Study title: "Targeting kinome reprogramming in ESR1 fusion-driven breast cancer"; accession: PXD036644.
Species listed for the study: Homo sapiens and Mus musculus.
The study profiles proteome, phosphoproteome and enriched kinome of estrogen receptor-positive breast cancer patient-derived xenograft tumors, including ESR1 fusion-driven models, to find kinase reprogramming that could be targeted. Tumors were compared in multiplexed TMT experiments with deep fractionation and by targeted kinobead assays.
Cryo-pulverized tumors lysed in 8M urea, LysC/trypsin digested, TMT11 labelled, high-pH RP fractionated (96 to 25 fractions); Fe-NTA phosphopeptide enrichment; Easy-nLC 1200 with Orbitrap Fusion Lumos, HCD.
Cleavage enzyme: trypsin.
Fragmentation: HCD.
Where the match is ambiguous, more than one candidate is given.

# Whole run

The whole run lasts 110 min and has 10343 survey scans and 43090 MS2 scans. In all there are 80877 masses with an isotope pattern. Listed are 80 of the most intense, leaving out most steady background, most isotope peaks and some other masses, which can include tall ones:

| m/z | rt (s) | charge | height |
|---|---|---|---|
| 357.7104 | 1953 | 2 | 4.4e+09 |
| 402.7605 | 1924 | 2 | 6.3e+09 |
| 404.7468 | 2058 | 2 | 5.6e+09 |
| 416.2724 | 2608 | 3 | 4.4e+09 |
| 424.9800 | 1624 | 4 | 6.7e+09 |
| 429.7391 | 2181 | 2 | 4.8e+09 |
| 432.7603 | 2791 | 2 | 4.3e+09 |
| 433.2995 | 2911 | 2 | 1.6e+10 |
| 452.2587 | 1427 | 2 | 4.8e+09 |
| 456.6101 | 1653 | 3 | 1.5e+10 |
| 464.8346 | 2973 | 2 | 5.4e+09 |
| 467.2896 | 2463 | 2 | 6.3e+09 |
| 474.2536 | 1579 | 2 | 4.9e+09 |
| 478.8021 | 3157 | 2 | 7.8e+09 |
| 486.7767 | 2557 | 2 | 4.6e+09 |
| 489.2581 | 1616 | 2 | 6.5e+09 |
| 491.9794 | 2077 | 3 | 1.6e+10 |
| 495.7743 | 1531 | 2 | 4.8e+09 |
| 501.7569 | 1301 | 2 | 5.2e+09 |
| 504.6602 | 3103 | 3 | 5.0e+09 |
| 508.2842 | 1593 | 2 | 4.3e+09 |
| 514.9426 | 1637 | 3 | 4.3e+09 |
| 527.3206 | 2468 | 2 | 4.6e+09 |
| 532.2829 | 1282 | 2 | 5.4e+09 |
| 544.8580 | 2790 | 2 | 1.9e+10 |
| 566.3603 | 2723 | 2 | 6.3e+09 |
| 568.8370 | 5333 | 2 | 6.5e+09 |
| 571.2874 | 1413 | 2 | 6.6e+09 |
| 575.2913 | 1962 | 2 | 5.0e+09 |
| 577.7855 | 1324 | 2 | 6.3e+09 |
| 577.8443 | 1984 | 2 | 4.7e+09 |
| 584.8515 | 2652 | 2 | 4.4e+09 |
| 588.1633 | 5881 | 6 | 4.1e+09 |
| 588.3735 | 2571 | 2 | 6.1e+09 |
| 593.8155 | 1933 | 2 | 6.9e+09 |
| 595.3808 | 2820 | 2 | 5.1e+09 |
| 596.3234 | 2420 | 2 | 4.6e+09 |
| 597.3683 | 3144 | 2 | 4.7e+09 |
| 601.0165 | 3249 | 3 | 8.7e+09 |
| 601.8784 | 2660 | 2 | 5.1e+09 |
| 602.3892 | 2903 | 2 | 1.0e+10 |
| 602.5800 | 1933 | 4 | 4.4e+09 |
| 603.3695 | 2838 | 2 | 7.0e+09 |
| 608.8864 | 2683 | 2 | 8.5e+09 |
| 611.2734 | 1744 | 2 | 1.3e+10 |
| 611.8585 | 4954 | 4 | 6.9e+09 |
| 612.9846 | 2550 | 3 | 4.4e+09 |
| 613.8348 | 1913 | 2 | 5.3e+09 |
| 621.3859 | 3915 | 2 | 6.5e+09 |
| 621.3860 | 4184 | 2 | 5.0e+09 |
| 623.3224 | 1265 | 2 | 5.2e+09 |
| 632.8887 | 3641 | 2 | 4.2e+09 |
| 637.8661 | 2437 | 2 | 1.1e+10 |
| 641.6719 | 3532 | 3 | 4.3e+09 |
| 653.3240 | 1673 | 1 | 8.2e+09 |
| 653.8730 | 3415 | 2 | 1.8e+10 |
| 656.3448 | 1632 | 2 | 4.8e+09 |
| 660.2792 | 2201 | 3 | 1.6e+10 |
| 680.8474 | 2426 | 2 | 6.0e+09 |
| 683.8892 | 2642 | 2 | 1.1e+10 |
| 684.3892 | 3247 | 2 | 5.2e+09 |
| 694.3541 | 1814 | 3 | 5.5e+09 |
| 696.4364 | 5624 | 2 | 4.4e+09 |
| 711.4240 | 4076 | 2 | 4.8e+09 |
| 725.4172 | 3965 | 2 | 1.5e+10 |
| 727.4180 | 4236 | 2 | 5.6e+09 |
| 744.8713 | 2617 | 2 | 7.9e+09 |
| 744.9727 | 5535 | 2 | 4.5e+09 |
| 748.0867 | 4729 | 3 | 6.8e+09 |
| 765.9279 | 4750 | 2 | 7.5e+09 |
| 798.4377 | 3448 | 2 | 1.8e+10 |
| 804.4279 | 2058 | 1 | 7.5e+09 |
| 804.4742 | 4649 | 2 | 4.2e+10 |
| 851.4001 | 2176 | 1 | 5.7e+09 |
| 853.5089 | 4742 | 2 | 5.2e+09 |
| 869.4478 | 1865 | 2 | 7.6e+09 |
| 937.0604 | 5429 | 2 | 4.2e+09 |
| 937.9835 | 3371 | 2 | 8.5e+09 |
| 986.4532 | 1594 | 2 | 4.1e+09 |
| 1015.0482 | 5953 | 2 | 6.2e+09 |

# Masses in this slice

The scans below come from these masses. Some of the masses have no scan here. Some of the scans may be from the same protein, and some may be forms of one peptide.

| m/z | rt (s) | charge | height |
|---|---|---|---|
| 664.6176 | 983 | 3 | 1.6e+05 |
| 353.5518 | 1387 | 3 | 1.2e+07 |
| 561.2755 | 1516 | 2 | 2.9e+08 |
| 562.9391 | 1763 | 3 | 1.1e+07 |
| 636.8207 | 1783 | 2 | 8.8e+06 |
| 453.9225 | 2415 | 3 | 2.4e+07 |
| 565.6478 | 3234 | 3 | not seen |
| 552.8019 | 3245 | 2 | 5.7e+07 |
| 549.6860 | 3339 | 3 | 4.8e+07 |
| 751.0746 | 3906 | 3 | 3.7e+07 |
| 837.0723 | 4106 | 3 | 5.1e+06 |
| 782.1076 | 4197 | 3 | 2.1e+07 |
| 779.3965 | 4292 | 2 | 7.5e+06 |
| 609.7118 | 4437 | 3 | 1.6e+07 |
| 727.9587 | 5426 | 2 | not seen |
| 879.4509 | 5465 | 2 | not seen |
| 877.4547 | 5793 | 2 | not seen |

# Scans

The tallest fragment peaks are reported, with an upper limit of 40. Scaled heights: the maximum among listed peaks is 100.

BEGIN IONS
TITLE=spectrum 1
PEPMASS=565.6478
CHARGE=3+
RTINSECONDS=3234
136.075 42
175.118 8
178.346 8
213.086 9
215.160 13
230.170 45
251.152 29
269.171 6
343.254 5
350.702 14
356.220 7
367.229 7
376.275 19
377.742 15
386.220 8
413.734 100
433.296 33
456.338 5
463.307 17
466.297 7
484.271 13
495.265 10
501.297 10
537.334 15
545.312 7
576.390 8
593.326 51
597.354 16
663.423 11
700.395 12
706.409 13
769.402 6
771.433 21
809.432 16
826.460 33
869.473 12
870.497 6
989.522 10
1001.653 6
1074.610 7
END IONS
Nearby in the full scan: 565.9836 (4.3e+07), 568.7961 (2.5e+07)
Suggested sequence: (tmt)-RDIPDYLC(cam)GK(tmt) (99%)
Protein: E3 ubiquitin-protein ligase CHIP (STUB1, Q9UNE7, Homo sapiens)
Peaks accounted for: {"imm(Y)": 136.075, "int. PD": 213.086, "intact tag": 230.170, "b2++": 251.152, "b4++": 356.220, "y1": 376.275, "b5++": 413.734, "y2": 433.296, "b2-NH3": 484.271, "b6++": 495.265, "b2": 501.297, "y3": 593.326, "b3-NH3": 597.354, "y4": 706.409, "b5-NH3": 809.432, "b5": 826.460, "y5": 869.473, "b6": 989.522}
Further peaks fit a co-eluting peptide: (tmt)-HVAYAVYSLSK(tmt) (3+), giving y2 463.307, b2 466.297, b3 537.334, y3 576.390, y4 663.423, b4 700.395, b5 771.433, b6 870.497

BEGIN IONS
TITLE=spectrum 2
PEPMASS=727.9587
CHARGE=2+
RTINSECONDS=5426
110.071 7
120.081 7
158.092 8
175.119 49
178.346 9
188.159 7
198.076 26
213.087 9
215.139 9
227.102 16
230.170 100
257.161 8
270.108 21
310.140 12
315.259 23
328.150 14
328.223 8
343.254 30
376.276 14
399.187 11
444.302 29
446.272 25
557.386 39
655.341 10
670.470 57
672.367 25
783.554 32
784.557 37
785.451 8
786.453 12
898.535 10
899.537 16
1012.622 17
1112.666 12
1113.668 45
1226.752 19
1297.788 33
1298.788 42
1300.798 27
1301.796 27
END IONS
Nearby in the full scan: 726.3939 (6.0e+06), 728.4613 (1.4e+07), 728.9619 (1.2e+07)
Suggested sequence: (tmt)-LTLLIPETAVR (99%)
Protein: Ubiquitin carboxyl-terminal hydrolase 34 (USP34, Q70CQ2, Homo sapiens)
Peaks accounted for: {"y1-NH3": 158.092, "y1": 175.119, "int. TL": 215.139, "int. PE": 227.102, "intact tag": 230.170, "y2-NH3": 257.161, "int. PET-H2O": 310.140, "a1": 315.259, "int. PET": 328.150, "int. TLL": 328.223, "b1": 343.254, "int. PETA": 399.187, "b2": 444.302, "y4": 446.272, "b3": 557.386, "y6-NH3": 655.341, "b4": 670.470, "y6": 672.367, "b5": 783.554, "y7": 785.451, "y8": 898.535, "y10": 1112.666}

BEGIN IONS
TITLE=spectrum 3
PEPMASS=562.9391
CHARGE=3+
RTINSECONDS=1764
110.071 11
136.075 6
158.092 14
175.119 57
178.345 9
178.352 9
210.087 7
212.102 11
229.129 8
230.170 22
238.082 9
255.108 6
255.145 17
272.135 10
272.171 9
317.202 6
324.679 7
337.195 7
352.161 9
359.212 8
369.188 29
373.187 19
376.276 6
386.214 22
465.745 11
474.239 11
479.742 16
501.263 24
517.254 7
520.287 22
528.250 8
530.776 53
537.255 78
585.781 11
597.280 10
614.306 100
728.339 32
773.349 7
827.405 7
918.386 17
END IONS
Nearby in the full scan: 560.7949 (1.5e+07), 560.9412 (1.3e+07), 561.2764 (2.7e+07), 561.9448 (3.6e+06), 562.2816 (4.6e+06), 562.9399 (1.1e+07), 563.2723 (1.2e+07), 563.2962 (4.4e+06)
Suggested sequence: (tmt)-EDRDVNDPMPNR (99%)
Protein: N-acetylgalactosaminyltransferase 7 (GALNT7, Q86SF2, Homo sapiens)
Peaks accounted for: {"y1-NH3": 158.092, "y1": 175.119, "int. PN": 212.102, "intact tag": 230.170, "y2-NH3": 272.135, "b1": 359.212, "y3-NH3": 369.188, "b4++": 373.187, "y3": 386.214, "b2": 474.239, "b6++": 479.742, "y4": 517.254, "b7-H2O++": 528.250, "b7++": 537.255, "b8++": 585.781, "y5-NH3": 597.280, "y5": 614.306, "b4-NH3": 728.339, "b5-NH3": 827.405}

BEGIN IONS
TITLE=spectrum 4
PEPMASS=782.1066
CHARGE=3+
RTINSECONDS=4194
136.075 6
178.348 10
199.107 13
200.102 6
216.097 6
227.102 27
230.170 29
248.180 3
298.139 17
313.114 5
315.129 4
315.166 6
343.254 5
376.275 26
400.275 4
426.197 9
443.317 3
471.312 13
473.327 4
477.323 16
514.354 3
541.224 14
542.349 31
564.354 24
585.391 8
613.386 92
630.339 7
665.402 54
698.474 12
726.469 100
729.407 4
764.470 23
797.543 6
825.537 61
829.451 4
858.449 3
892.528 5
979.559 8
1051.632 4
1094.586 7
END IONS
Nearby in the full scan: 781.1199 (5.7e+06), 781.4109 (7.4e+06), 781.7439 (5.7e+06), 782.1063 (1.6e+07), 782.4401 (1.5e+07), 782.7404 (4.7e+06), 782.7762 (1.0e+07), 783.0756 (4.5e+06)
Suggested sequence: (tmt)-LGAAALVPEAQDSQVTSTK(tmt) (99%)
Protein: Uncharacterized protein C19orf47 (C19orf47, Q8N9M1, Homo sapiens)
Peaks accounted for: {"int. PE-CO": 199.107, "int. AQ": 200.102, "int. SQ": 216.097, "int. PE": 227.102, "intact tag": 230.170, "int. PEA": 298.139, "int. AQD": 315.129, "int. SQV": 315.166, "b1": 343.254, "y1": 376.275, "b2": 400.275, "int. PEAQ": 426.197, "a3": 443.317, "b3": 471.312, "y2": 477.323, "a4": 514.354, "int. PEAQD": 541.224, "b4": 542.349, "y3": 564.354, "a5": 585.391, "b5": 613.386, "y4": 665.402, "a6": 698.474, "b6": 726.469, "y5": 764.470, "a7": 797.543, "b7": 825.537, "y6": 892.528, "y7": 979.559, "b9": 1051.632, "y8": 1094.586}

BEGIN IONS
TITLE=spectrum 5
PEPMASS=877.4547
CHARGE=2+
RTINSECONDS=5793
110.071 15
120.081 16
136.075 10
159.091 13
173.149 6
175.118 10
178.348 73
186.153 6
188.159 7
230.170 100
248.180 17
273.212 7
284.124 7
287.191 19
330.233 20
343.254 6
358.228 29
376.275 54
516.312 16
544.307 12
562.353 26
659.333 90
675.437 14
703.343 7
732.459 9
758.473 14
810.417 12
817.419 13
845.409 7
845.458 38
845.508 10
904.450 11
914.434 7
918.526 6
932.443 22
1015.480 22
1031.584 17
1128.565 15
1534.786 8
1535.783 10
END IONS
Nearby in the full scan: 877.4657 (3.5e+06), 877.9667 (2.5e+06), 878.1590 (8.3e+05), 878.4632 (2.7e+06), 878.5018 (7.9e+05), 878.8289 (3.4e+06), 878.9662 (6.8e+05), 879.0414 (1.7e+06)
Suggested sequence: (tmt)-GAWDWSM(ox)LWK(tmt) (99%)
Protein: N-acetylgalactosaminyltransferase 7 (GALNT7, Q86SF2, Homo sapiens)
Peaks accounted for: {"imm(W)": 159.091, "intact tag": 230.170, "b1": 287.191, "a2": 330.233, "b2": 358.228, "y1": 376.275, "a3": 516.312, "b3": 544.307, "y2": 562.353, "b4": 659.333, "y3": 675.437, "y4-CH4SO": 758.473, "a5": 817.419, "b5": 845.409, "precursor-CH4SO++": 845.458, "y5-CH4SO": 845.508, "a6": 904.450, "b6-H2O": 914.434, "b6": 932.443, "b7-CH4SO": 1015.480, "y6-CH4SO": 1031.584, "b8-CH4SO": 1128.565}

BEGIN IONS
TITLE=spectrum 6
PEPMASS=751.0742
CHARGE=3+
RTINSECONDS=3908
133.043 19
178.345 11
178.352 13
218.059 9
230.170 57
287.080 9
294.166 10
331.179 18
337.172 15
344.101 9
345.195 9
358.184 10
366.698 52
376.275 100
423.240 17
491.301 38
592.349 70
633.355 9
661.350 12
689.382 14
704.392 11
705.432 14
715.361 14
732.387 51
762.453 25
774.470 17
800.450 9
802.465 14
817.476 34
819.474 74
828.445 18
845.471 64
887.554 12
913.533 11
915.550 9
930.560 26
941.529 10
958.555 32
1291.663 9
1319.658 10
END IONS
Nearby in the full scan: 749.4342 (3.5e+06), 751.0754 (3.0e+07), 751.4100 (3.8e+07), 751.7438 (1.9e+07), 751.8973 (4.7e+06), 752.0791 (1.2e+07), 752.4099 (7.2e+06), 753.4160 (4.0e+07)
Suggested sequence: unassigned

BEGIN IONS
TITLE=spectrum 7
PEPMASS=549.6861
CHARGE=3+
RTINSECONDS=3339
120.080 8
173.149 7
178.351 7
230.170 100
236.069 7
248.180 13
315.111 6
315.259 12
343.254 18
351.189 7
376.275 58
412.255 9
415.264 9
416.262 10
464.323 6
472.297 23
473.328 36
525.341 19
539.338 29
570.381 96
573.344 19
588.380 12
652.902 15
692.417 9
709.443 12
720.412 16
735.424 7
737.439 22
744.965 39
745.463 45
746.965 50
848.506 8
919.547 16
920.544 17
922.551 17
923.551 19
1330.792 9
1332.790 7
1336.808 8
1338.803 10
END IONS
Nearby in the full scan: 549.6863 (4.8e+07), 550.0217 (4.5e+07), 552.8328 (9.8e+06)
Suggested sequence: (tmt)-LETFK(tmt)PPK(tmt) (99%)
Protein: U3 small nucleolar RNA-associated protein 25 homolog (UTP25, Q68CQ4, Homo sapiens)
Peaks accounted for: {"imm(F)": 120.080, "intact tag": 230.170, "a1": 315.259, "b1": 343.254, "y1": 376.275, "y4++": 464.323, "b2": 472.297, "y2": 473.328, "b5++": 539.338, "y3": 570.381, "b3": 573.344, "y6++": 588.380, "y7++": 652.902, "a4": 692.417, "b4": 720.412, "int. ETFK(tmt)": 735.424}

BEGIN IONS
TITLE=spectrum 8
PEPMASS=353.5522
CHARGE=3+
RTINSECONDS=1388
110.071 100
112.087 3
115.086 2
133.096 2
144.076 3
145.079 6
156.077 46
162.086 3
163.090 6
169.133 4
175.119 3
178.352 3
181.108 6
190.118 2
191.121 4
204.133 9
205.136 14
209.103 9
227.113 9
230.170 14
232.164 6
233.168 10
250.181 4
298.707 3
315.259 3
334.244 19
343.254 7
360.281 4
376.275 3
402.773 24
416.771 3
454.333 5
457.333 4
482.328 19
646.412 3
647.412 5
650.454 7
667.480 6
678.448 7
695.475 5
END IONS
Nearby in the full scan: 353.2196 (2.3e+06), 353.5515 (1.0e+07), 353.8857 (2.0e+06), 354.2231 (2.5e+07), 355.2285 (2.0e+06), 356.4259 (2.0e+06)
Suggested sequence: (tmt)-LRPVHAH (99%)
Protein: Ubiquitin carboxyl-terminal hydrolase 34 (USP34, Q70CQ2, Homo sapiens)
Peaks accounted for: {"imm(H)": 110.071, "imm(R-NH3)": 112.087, "y1": 156.077, "y2-H2O": 209.103, "y2": 227.113, "intact tag": 230.170, "b2++": 250.181, "b3++": 298.707, "a1": 315.259, "b1": 343.254, "b5++": 416.771, "b2-NH3": 482.328, "a4": 667.480, "b4-NH3": 678.448, "b4": 695.475}

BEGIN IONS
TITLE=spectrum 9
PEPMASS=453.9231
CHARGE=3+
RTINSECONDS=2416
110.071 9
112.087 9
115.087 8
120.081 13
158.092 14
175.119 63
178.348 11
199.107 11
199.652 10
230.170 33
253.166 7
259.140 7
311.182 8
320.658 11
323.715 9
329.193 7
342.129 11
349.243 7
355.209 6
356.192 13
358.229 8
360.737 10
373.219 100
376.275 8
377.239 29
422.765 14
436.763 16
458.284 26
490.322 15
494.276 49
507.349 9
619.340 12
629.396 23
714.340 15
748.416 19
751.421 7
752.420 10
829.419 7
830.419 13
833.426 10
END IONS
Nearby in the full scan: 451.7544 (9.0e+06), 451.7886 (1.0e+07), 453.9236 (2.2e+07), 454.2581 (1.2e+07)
Suggested sequence: (tmt)-FLRPEDPTR (99%)
Protein: Phosphoribosylformylglycinamidine synthase (PFAS, O15067, Homo sapiens)
Peaks accounted for: {"imm(R-NH3)": 112.087, "imm(F)": 120.081, "y1-NH3": 158.092, "y1": 175.119, "int. PT": 199.107, "intact tag": 230.170, "y2-NH3": 259.140, "b3++": 323.715, "int. PED": 342.129, "a1": 349.243, "y3-H2O": 355.209, "y3-NH3": 356.192, "y3": 373.219, "b1": 377.239, "b5++": 436.763, "b2": 490.322, "b6++": 494.276, "b3-NH3": 629.396, "y6": 714.340}

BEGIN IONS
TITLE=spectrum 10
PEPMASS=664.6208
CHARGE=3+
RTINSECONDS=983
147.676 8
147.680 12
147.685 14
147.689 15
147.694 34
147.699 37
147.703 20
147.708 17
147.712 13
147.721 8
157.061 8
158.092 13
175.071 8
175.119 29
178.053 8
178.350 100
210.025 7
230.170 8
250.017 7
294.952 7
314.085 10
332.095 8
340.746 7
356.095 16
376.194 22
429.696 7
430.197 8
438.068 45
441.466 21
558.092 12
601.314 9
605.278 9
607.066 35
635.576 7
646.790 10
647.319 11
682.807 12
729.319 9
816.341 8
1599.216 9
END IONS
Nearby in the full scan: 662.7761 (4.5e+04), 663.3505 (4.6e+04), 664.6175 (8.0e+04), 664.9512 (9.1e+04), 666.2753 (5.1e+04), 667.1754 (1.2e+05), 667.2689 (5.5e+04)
Suggested sequence: unassigned

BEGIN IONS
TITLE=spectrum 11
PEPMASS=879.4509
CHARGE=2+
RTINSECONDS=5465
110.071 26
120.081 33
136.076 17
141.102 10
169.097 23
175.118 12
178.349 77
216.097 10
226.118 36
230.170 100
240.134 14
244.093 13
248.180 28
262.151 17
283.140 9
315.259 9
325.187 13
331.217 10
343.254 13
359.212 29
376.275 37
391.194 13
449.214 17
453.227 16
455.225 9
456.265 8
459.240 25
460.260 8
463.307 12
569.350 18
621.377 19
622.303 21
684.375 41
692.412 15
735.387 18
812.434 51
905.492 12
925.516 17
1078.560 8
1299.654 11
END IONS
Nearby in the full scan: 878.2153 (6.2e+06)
Suggested sequence: (tmt)-NDYLLGFLSDESR (99%)
Protein: Secreted phosphoprotein 24 (Spp2, Q8K1I3, Mus musculus)
Peaks accounted for: {"imm(F)": 120.081, "imm(Y)": 136.076, "y1": 175.118, "intact tag": 230.170, "y2": 262.151, "y3": 391.194, "b2": 459.240, "b3": 622.303, "b4": 735.387, "b6": 905.492, "y11": 1299.654}

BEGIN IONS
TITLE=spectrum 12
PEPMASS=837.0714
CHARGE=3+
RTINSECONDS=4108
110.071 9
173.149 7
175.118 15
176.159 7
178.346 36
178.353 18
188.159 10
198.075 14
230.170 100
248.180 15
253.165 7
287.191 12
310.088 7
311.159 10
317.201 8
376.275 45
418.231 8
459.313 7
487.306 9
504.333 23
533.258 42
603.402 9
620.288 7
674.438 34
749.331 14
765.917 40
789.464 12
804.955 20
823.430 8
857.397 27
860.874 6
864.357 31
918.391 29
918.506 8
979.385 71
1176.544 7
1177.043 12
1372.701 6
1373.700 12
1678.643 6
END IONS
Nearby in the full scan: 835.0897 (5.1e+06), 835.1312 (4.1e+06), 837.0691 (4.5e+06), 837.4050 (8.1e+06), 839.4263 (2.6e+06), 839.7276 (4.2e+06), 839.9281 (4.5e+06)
Suggested sequence: (tmt)-GMDSEDDLRDEVEDAVQK(tmt) (99%)
Protein: OTU domain-containing protein 3 (OTUD3, Q5T2D3, Homo sapiens)
Peaks accounted for: {"intact tag": 230.170, "b1": 287.191, "y1": 376.275, "b2": 418.231, "y2-NH3": 487.306, "y2": 504.333, "b3": 533.258, "y3": 603.402, "b4": 620.288, "y4": 674.438, "b5": 749.331, "y11++": 765.917, "y5": 789.464, "y12++": 823.430, "b13++": 860.874, "b6": 864.357, "b14++": 918.391, "y6": 918.506, "b7": 979.385}

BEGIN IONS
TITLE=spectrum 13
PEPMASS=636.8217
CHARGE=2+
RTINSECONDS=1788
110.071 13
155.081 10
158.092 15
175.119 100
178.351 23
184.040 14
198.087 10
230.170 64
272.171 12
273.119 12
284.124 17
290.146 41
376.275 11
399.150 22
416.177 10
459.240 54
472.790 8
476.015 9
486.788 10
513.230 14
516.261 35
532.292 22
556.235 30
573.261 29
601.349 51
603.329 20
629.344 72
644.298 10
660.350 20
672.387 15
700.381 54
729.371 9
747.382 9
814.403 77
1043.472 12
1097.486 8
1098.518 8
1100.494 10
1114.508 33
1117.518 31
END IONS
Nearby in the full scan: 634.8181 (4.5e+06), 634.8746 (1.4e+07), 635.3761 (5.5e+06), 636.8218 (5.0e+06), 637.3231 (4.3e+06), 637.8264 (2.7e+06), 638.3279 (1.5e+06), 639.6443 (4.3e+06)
Suggested sequence: (tmt)-GGN(deam)GLAPGEDR (98%)
Protein: N-acetylgalactosaminyltransferase 7 (GALNT7, Q86SF2, Homo sapiens)
Peaks accounted for: {"int. PG": 155.081, "y1-NH3": 158.092, "y1": 175.119, "intact tag": 230.170, "y2-NH3": 273.119, "int. PGE": 284.124, "y2": 290.146, "int. PGED": 399.150, "b3": 459.240, "b4": 516.261, "y5-NH3": 556.235, "y5": 573.261, "a5": 601.349, "b5": 629.344, "y6": 644.298, "a6": 672.387, "b6": 700.381, "y8": 814.403, "b10": 1098.518}

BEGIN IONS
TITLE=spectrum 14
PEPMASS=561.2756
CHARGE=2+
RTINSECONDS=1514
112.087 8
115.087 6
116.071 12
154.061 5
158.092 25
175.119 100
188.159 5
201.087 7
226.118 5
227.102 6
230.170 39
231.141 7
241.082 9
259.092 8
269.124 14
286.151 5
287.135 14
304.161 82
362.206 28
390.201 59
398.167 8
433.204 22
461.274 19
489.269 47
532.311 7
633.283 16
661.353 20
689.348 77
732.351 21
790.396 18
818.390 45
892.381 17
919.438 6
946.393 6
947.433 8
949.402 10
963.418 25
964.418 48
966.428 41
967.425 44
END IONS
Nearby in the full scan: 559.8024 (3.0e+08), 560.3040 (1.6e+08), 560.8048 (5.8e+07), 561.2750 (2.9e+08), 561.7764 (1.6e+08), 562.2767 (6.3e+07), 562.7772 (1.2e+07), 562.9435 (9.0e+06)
Suggested sequence: (tmt)-C(cam)VAEEER (95%)
Protein: Phosphoribosylformylglycinamidine synthase (PFAS, O15067, Homo sapiens)
Peaks accounted for: {"imm(R-NH3)": 112.087, "y1-NH3": 158.092, "y1": 175.119, "int. AE": 201.087, "intact tag": 230.170, "int. EE-H2O": 241.082, "int. EE": 259.092, "y2-H2O": 286.151, "y2-NH3": 287.135, "y2": 304.161, "a1": 362.206, "b1": 390.201, "y3": 433.204, "a2": 461.274, "b2": 489.269, "a3": 532.311, "y5": 633.283, "a4": 661.353, "b4": 689.348, "y6": 732.351, "a5": 790.396, "b5": 818.390, "a6": 919.438, "b6": 947.433}

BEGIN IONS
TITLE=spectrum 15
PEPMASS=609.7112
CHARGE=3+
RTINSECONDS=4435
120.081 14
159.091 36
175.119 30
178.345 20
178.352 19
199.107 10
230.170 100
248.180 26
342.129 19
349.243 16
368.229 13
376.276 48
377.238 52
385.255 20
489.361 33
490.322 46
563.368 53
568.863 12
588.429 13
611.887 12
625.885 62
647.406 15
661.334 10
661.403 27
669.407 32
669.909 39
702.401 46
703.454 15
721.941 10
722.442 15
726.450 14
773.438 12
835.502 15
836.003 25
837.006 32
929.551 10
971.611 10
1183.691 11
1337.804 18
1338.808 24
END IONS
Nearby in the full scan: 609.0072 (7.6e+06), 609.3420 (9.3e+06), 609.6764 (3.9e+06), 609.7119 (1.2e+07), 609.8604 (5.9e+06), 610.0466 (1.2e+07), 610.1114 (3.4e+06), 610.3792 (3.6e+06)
Suggested sequence: (tmt)-FLPDAQALK(tmt)PIR (99%)
Protein: Ubiquitin carboxyl-terminal hydrolase 34 (USP34, Q70CQ2, Homo sapiens)
Peaks accounted for: {"imm(F)": 120.081, "y1": 175.119, "intact tag": 230.170, "a1": 349.243, "y3-NH3": 368.229, "b1": 377.238, "y3": 385.255, "b2": 490.322, "y8++": 563.368, "y10++": 669.407, "y10++ isotope": 669.909, "b4": 702.401, "b9++": 721.941, "b9++ isotope": 722.442, "b5": 773.438, "y10": 1337.804, "y10 isotope": 1338.808}

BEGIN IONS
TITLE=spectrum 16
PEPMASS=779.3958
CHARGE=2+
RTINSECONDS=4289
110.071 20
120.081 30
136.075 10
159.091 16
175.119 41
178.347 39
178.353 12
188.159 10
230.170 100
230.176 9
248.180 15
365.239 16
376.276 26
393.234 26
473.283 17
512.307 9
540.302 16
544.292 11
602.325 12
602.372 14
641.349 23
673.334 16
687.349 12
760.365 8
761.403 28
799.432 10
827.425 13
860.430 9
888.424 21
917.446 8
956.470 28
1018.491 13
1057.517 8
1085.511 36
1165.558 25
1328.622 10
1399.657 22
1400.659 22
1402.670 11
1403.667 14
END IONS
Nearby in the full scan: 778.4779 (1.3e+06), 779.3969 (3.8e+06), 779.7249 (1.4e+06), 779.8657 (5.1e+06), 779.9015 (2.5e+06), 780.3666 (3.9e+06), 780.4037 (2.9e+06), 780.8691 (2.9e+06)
Suggested sequence: (tmt)-YFTWEEVAQR (99%)
Protein: Acyl-CoA (8-3)-desaturase (Fads1, Q920L1, Mus musculus)
Peaks accounted for: {"imm(F)": 120.081, "imm(Y)": 136.075, "imm(W)": 159.091, "y1": 175.119, "intact tag": 230.170, "a1": 365.239, "b1": 393.234, "y4": 473.283, "a2": 512.307, "b2": 540.302, "y5": 602.325, "b3": 641.349, "a4": 799.432, "b4": 827.425, "y7": 917.446, "b5": 956.470, "y8": 1018.491, "a6": 1057.517, "b6": 1085.511, "y9": 1165.558}

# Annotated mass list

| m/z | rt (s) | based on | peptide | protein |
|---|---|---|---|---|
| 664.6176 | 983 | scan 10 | unknown | - |
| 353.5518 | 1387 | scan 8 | (tmt)-LRPVHAH | USP34 |
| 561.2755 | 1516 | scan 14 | (tmt)-C(cam)VAEEER | PFAS |
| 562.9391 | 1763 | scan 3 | (tmt)-EDRDVNDPMPNR | GALNT7 |
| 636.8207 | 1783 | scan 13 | (tmt)-GGN(deam)GLAPGEDR | GALNT7 |
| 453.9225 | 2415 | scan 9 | (tmt)-FLRPEDPTR | PFAS |
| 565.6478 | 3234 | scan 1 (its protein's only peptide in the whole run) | (tmt)-RDIPDYLC(cam)GK(tmt) | STUB1 (rests on one peptide) |
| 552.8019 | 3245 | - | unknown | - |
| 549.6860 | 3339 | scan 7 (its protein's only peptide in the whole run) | (tmt)-LETFK(tmt)PPK(tmt) | UTP25 (rests on one peptide) |
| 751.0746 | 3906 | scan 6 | unknown | - |
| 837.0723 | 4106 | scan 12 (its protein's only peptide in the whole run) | (tmt)-GMDSEDDLRDEVEDAVQK(tmt) | OTUD3 (rests on one peptide) |
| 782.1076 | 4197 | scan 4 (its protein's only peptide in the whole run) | (tmt)-LGAAALVPEAQDSQVTSTK(tmt) | C19orf47 (rests on one peptide) |
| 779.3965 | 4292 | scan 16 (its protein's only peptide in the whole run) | (tmt)-YFTWEEVAQR | Fads1 (rests on one peptide) |
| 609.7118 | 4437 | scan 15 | (tmt)-FLPDAQALK(tmt)PIR | USP34 |
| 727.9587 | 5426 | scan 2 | (tmt)-LTLLIPETAVR | USP34 |
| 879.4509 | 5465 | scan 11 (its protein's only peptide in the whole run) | (tmt)-NDYLLGFLSDESR | Spp2 (rests on one peptide) |
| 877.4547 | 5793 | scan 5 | (tmt)-GAWDWSM(ox)LWK(tmt) | GALNT7 |

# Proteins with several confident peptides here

- Scans 2, 8 and 15: 3 peptides of Ubiquitin carboxyl-terminal hydrolase 34 (USP34, Q70CQ2, Homo sapiens). These scans cover residues 1660-1670, 1706-1717 and 2384-2390 of its 3546 residues.
- Scans 3, 5 and 13: 3 peptides of N-acetylgalactosaminyltransferase 7 (GALNT7, Q86SF2, Homo sapiens). These scans cover residues 43-65 and 354-363 of its 657 residues.
- Scans 9 and 14: 2 peptides of Phosphoribosylformylglycinamidine synthase (PFAS, O15067, Homo sapiens). These scans cover residues 283-291 and 1027-1033 of its 1338 residues.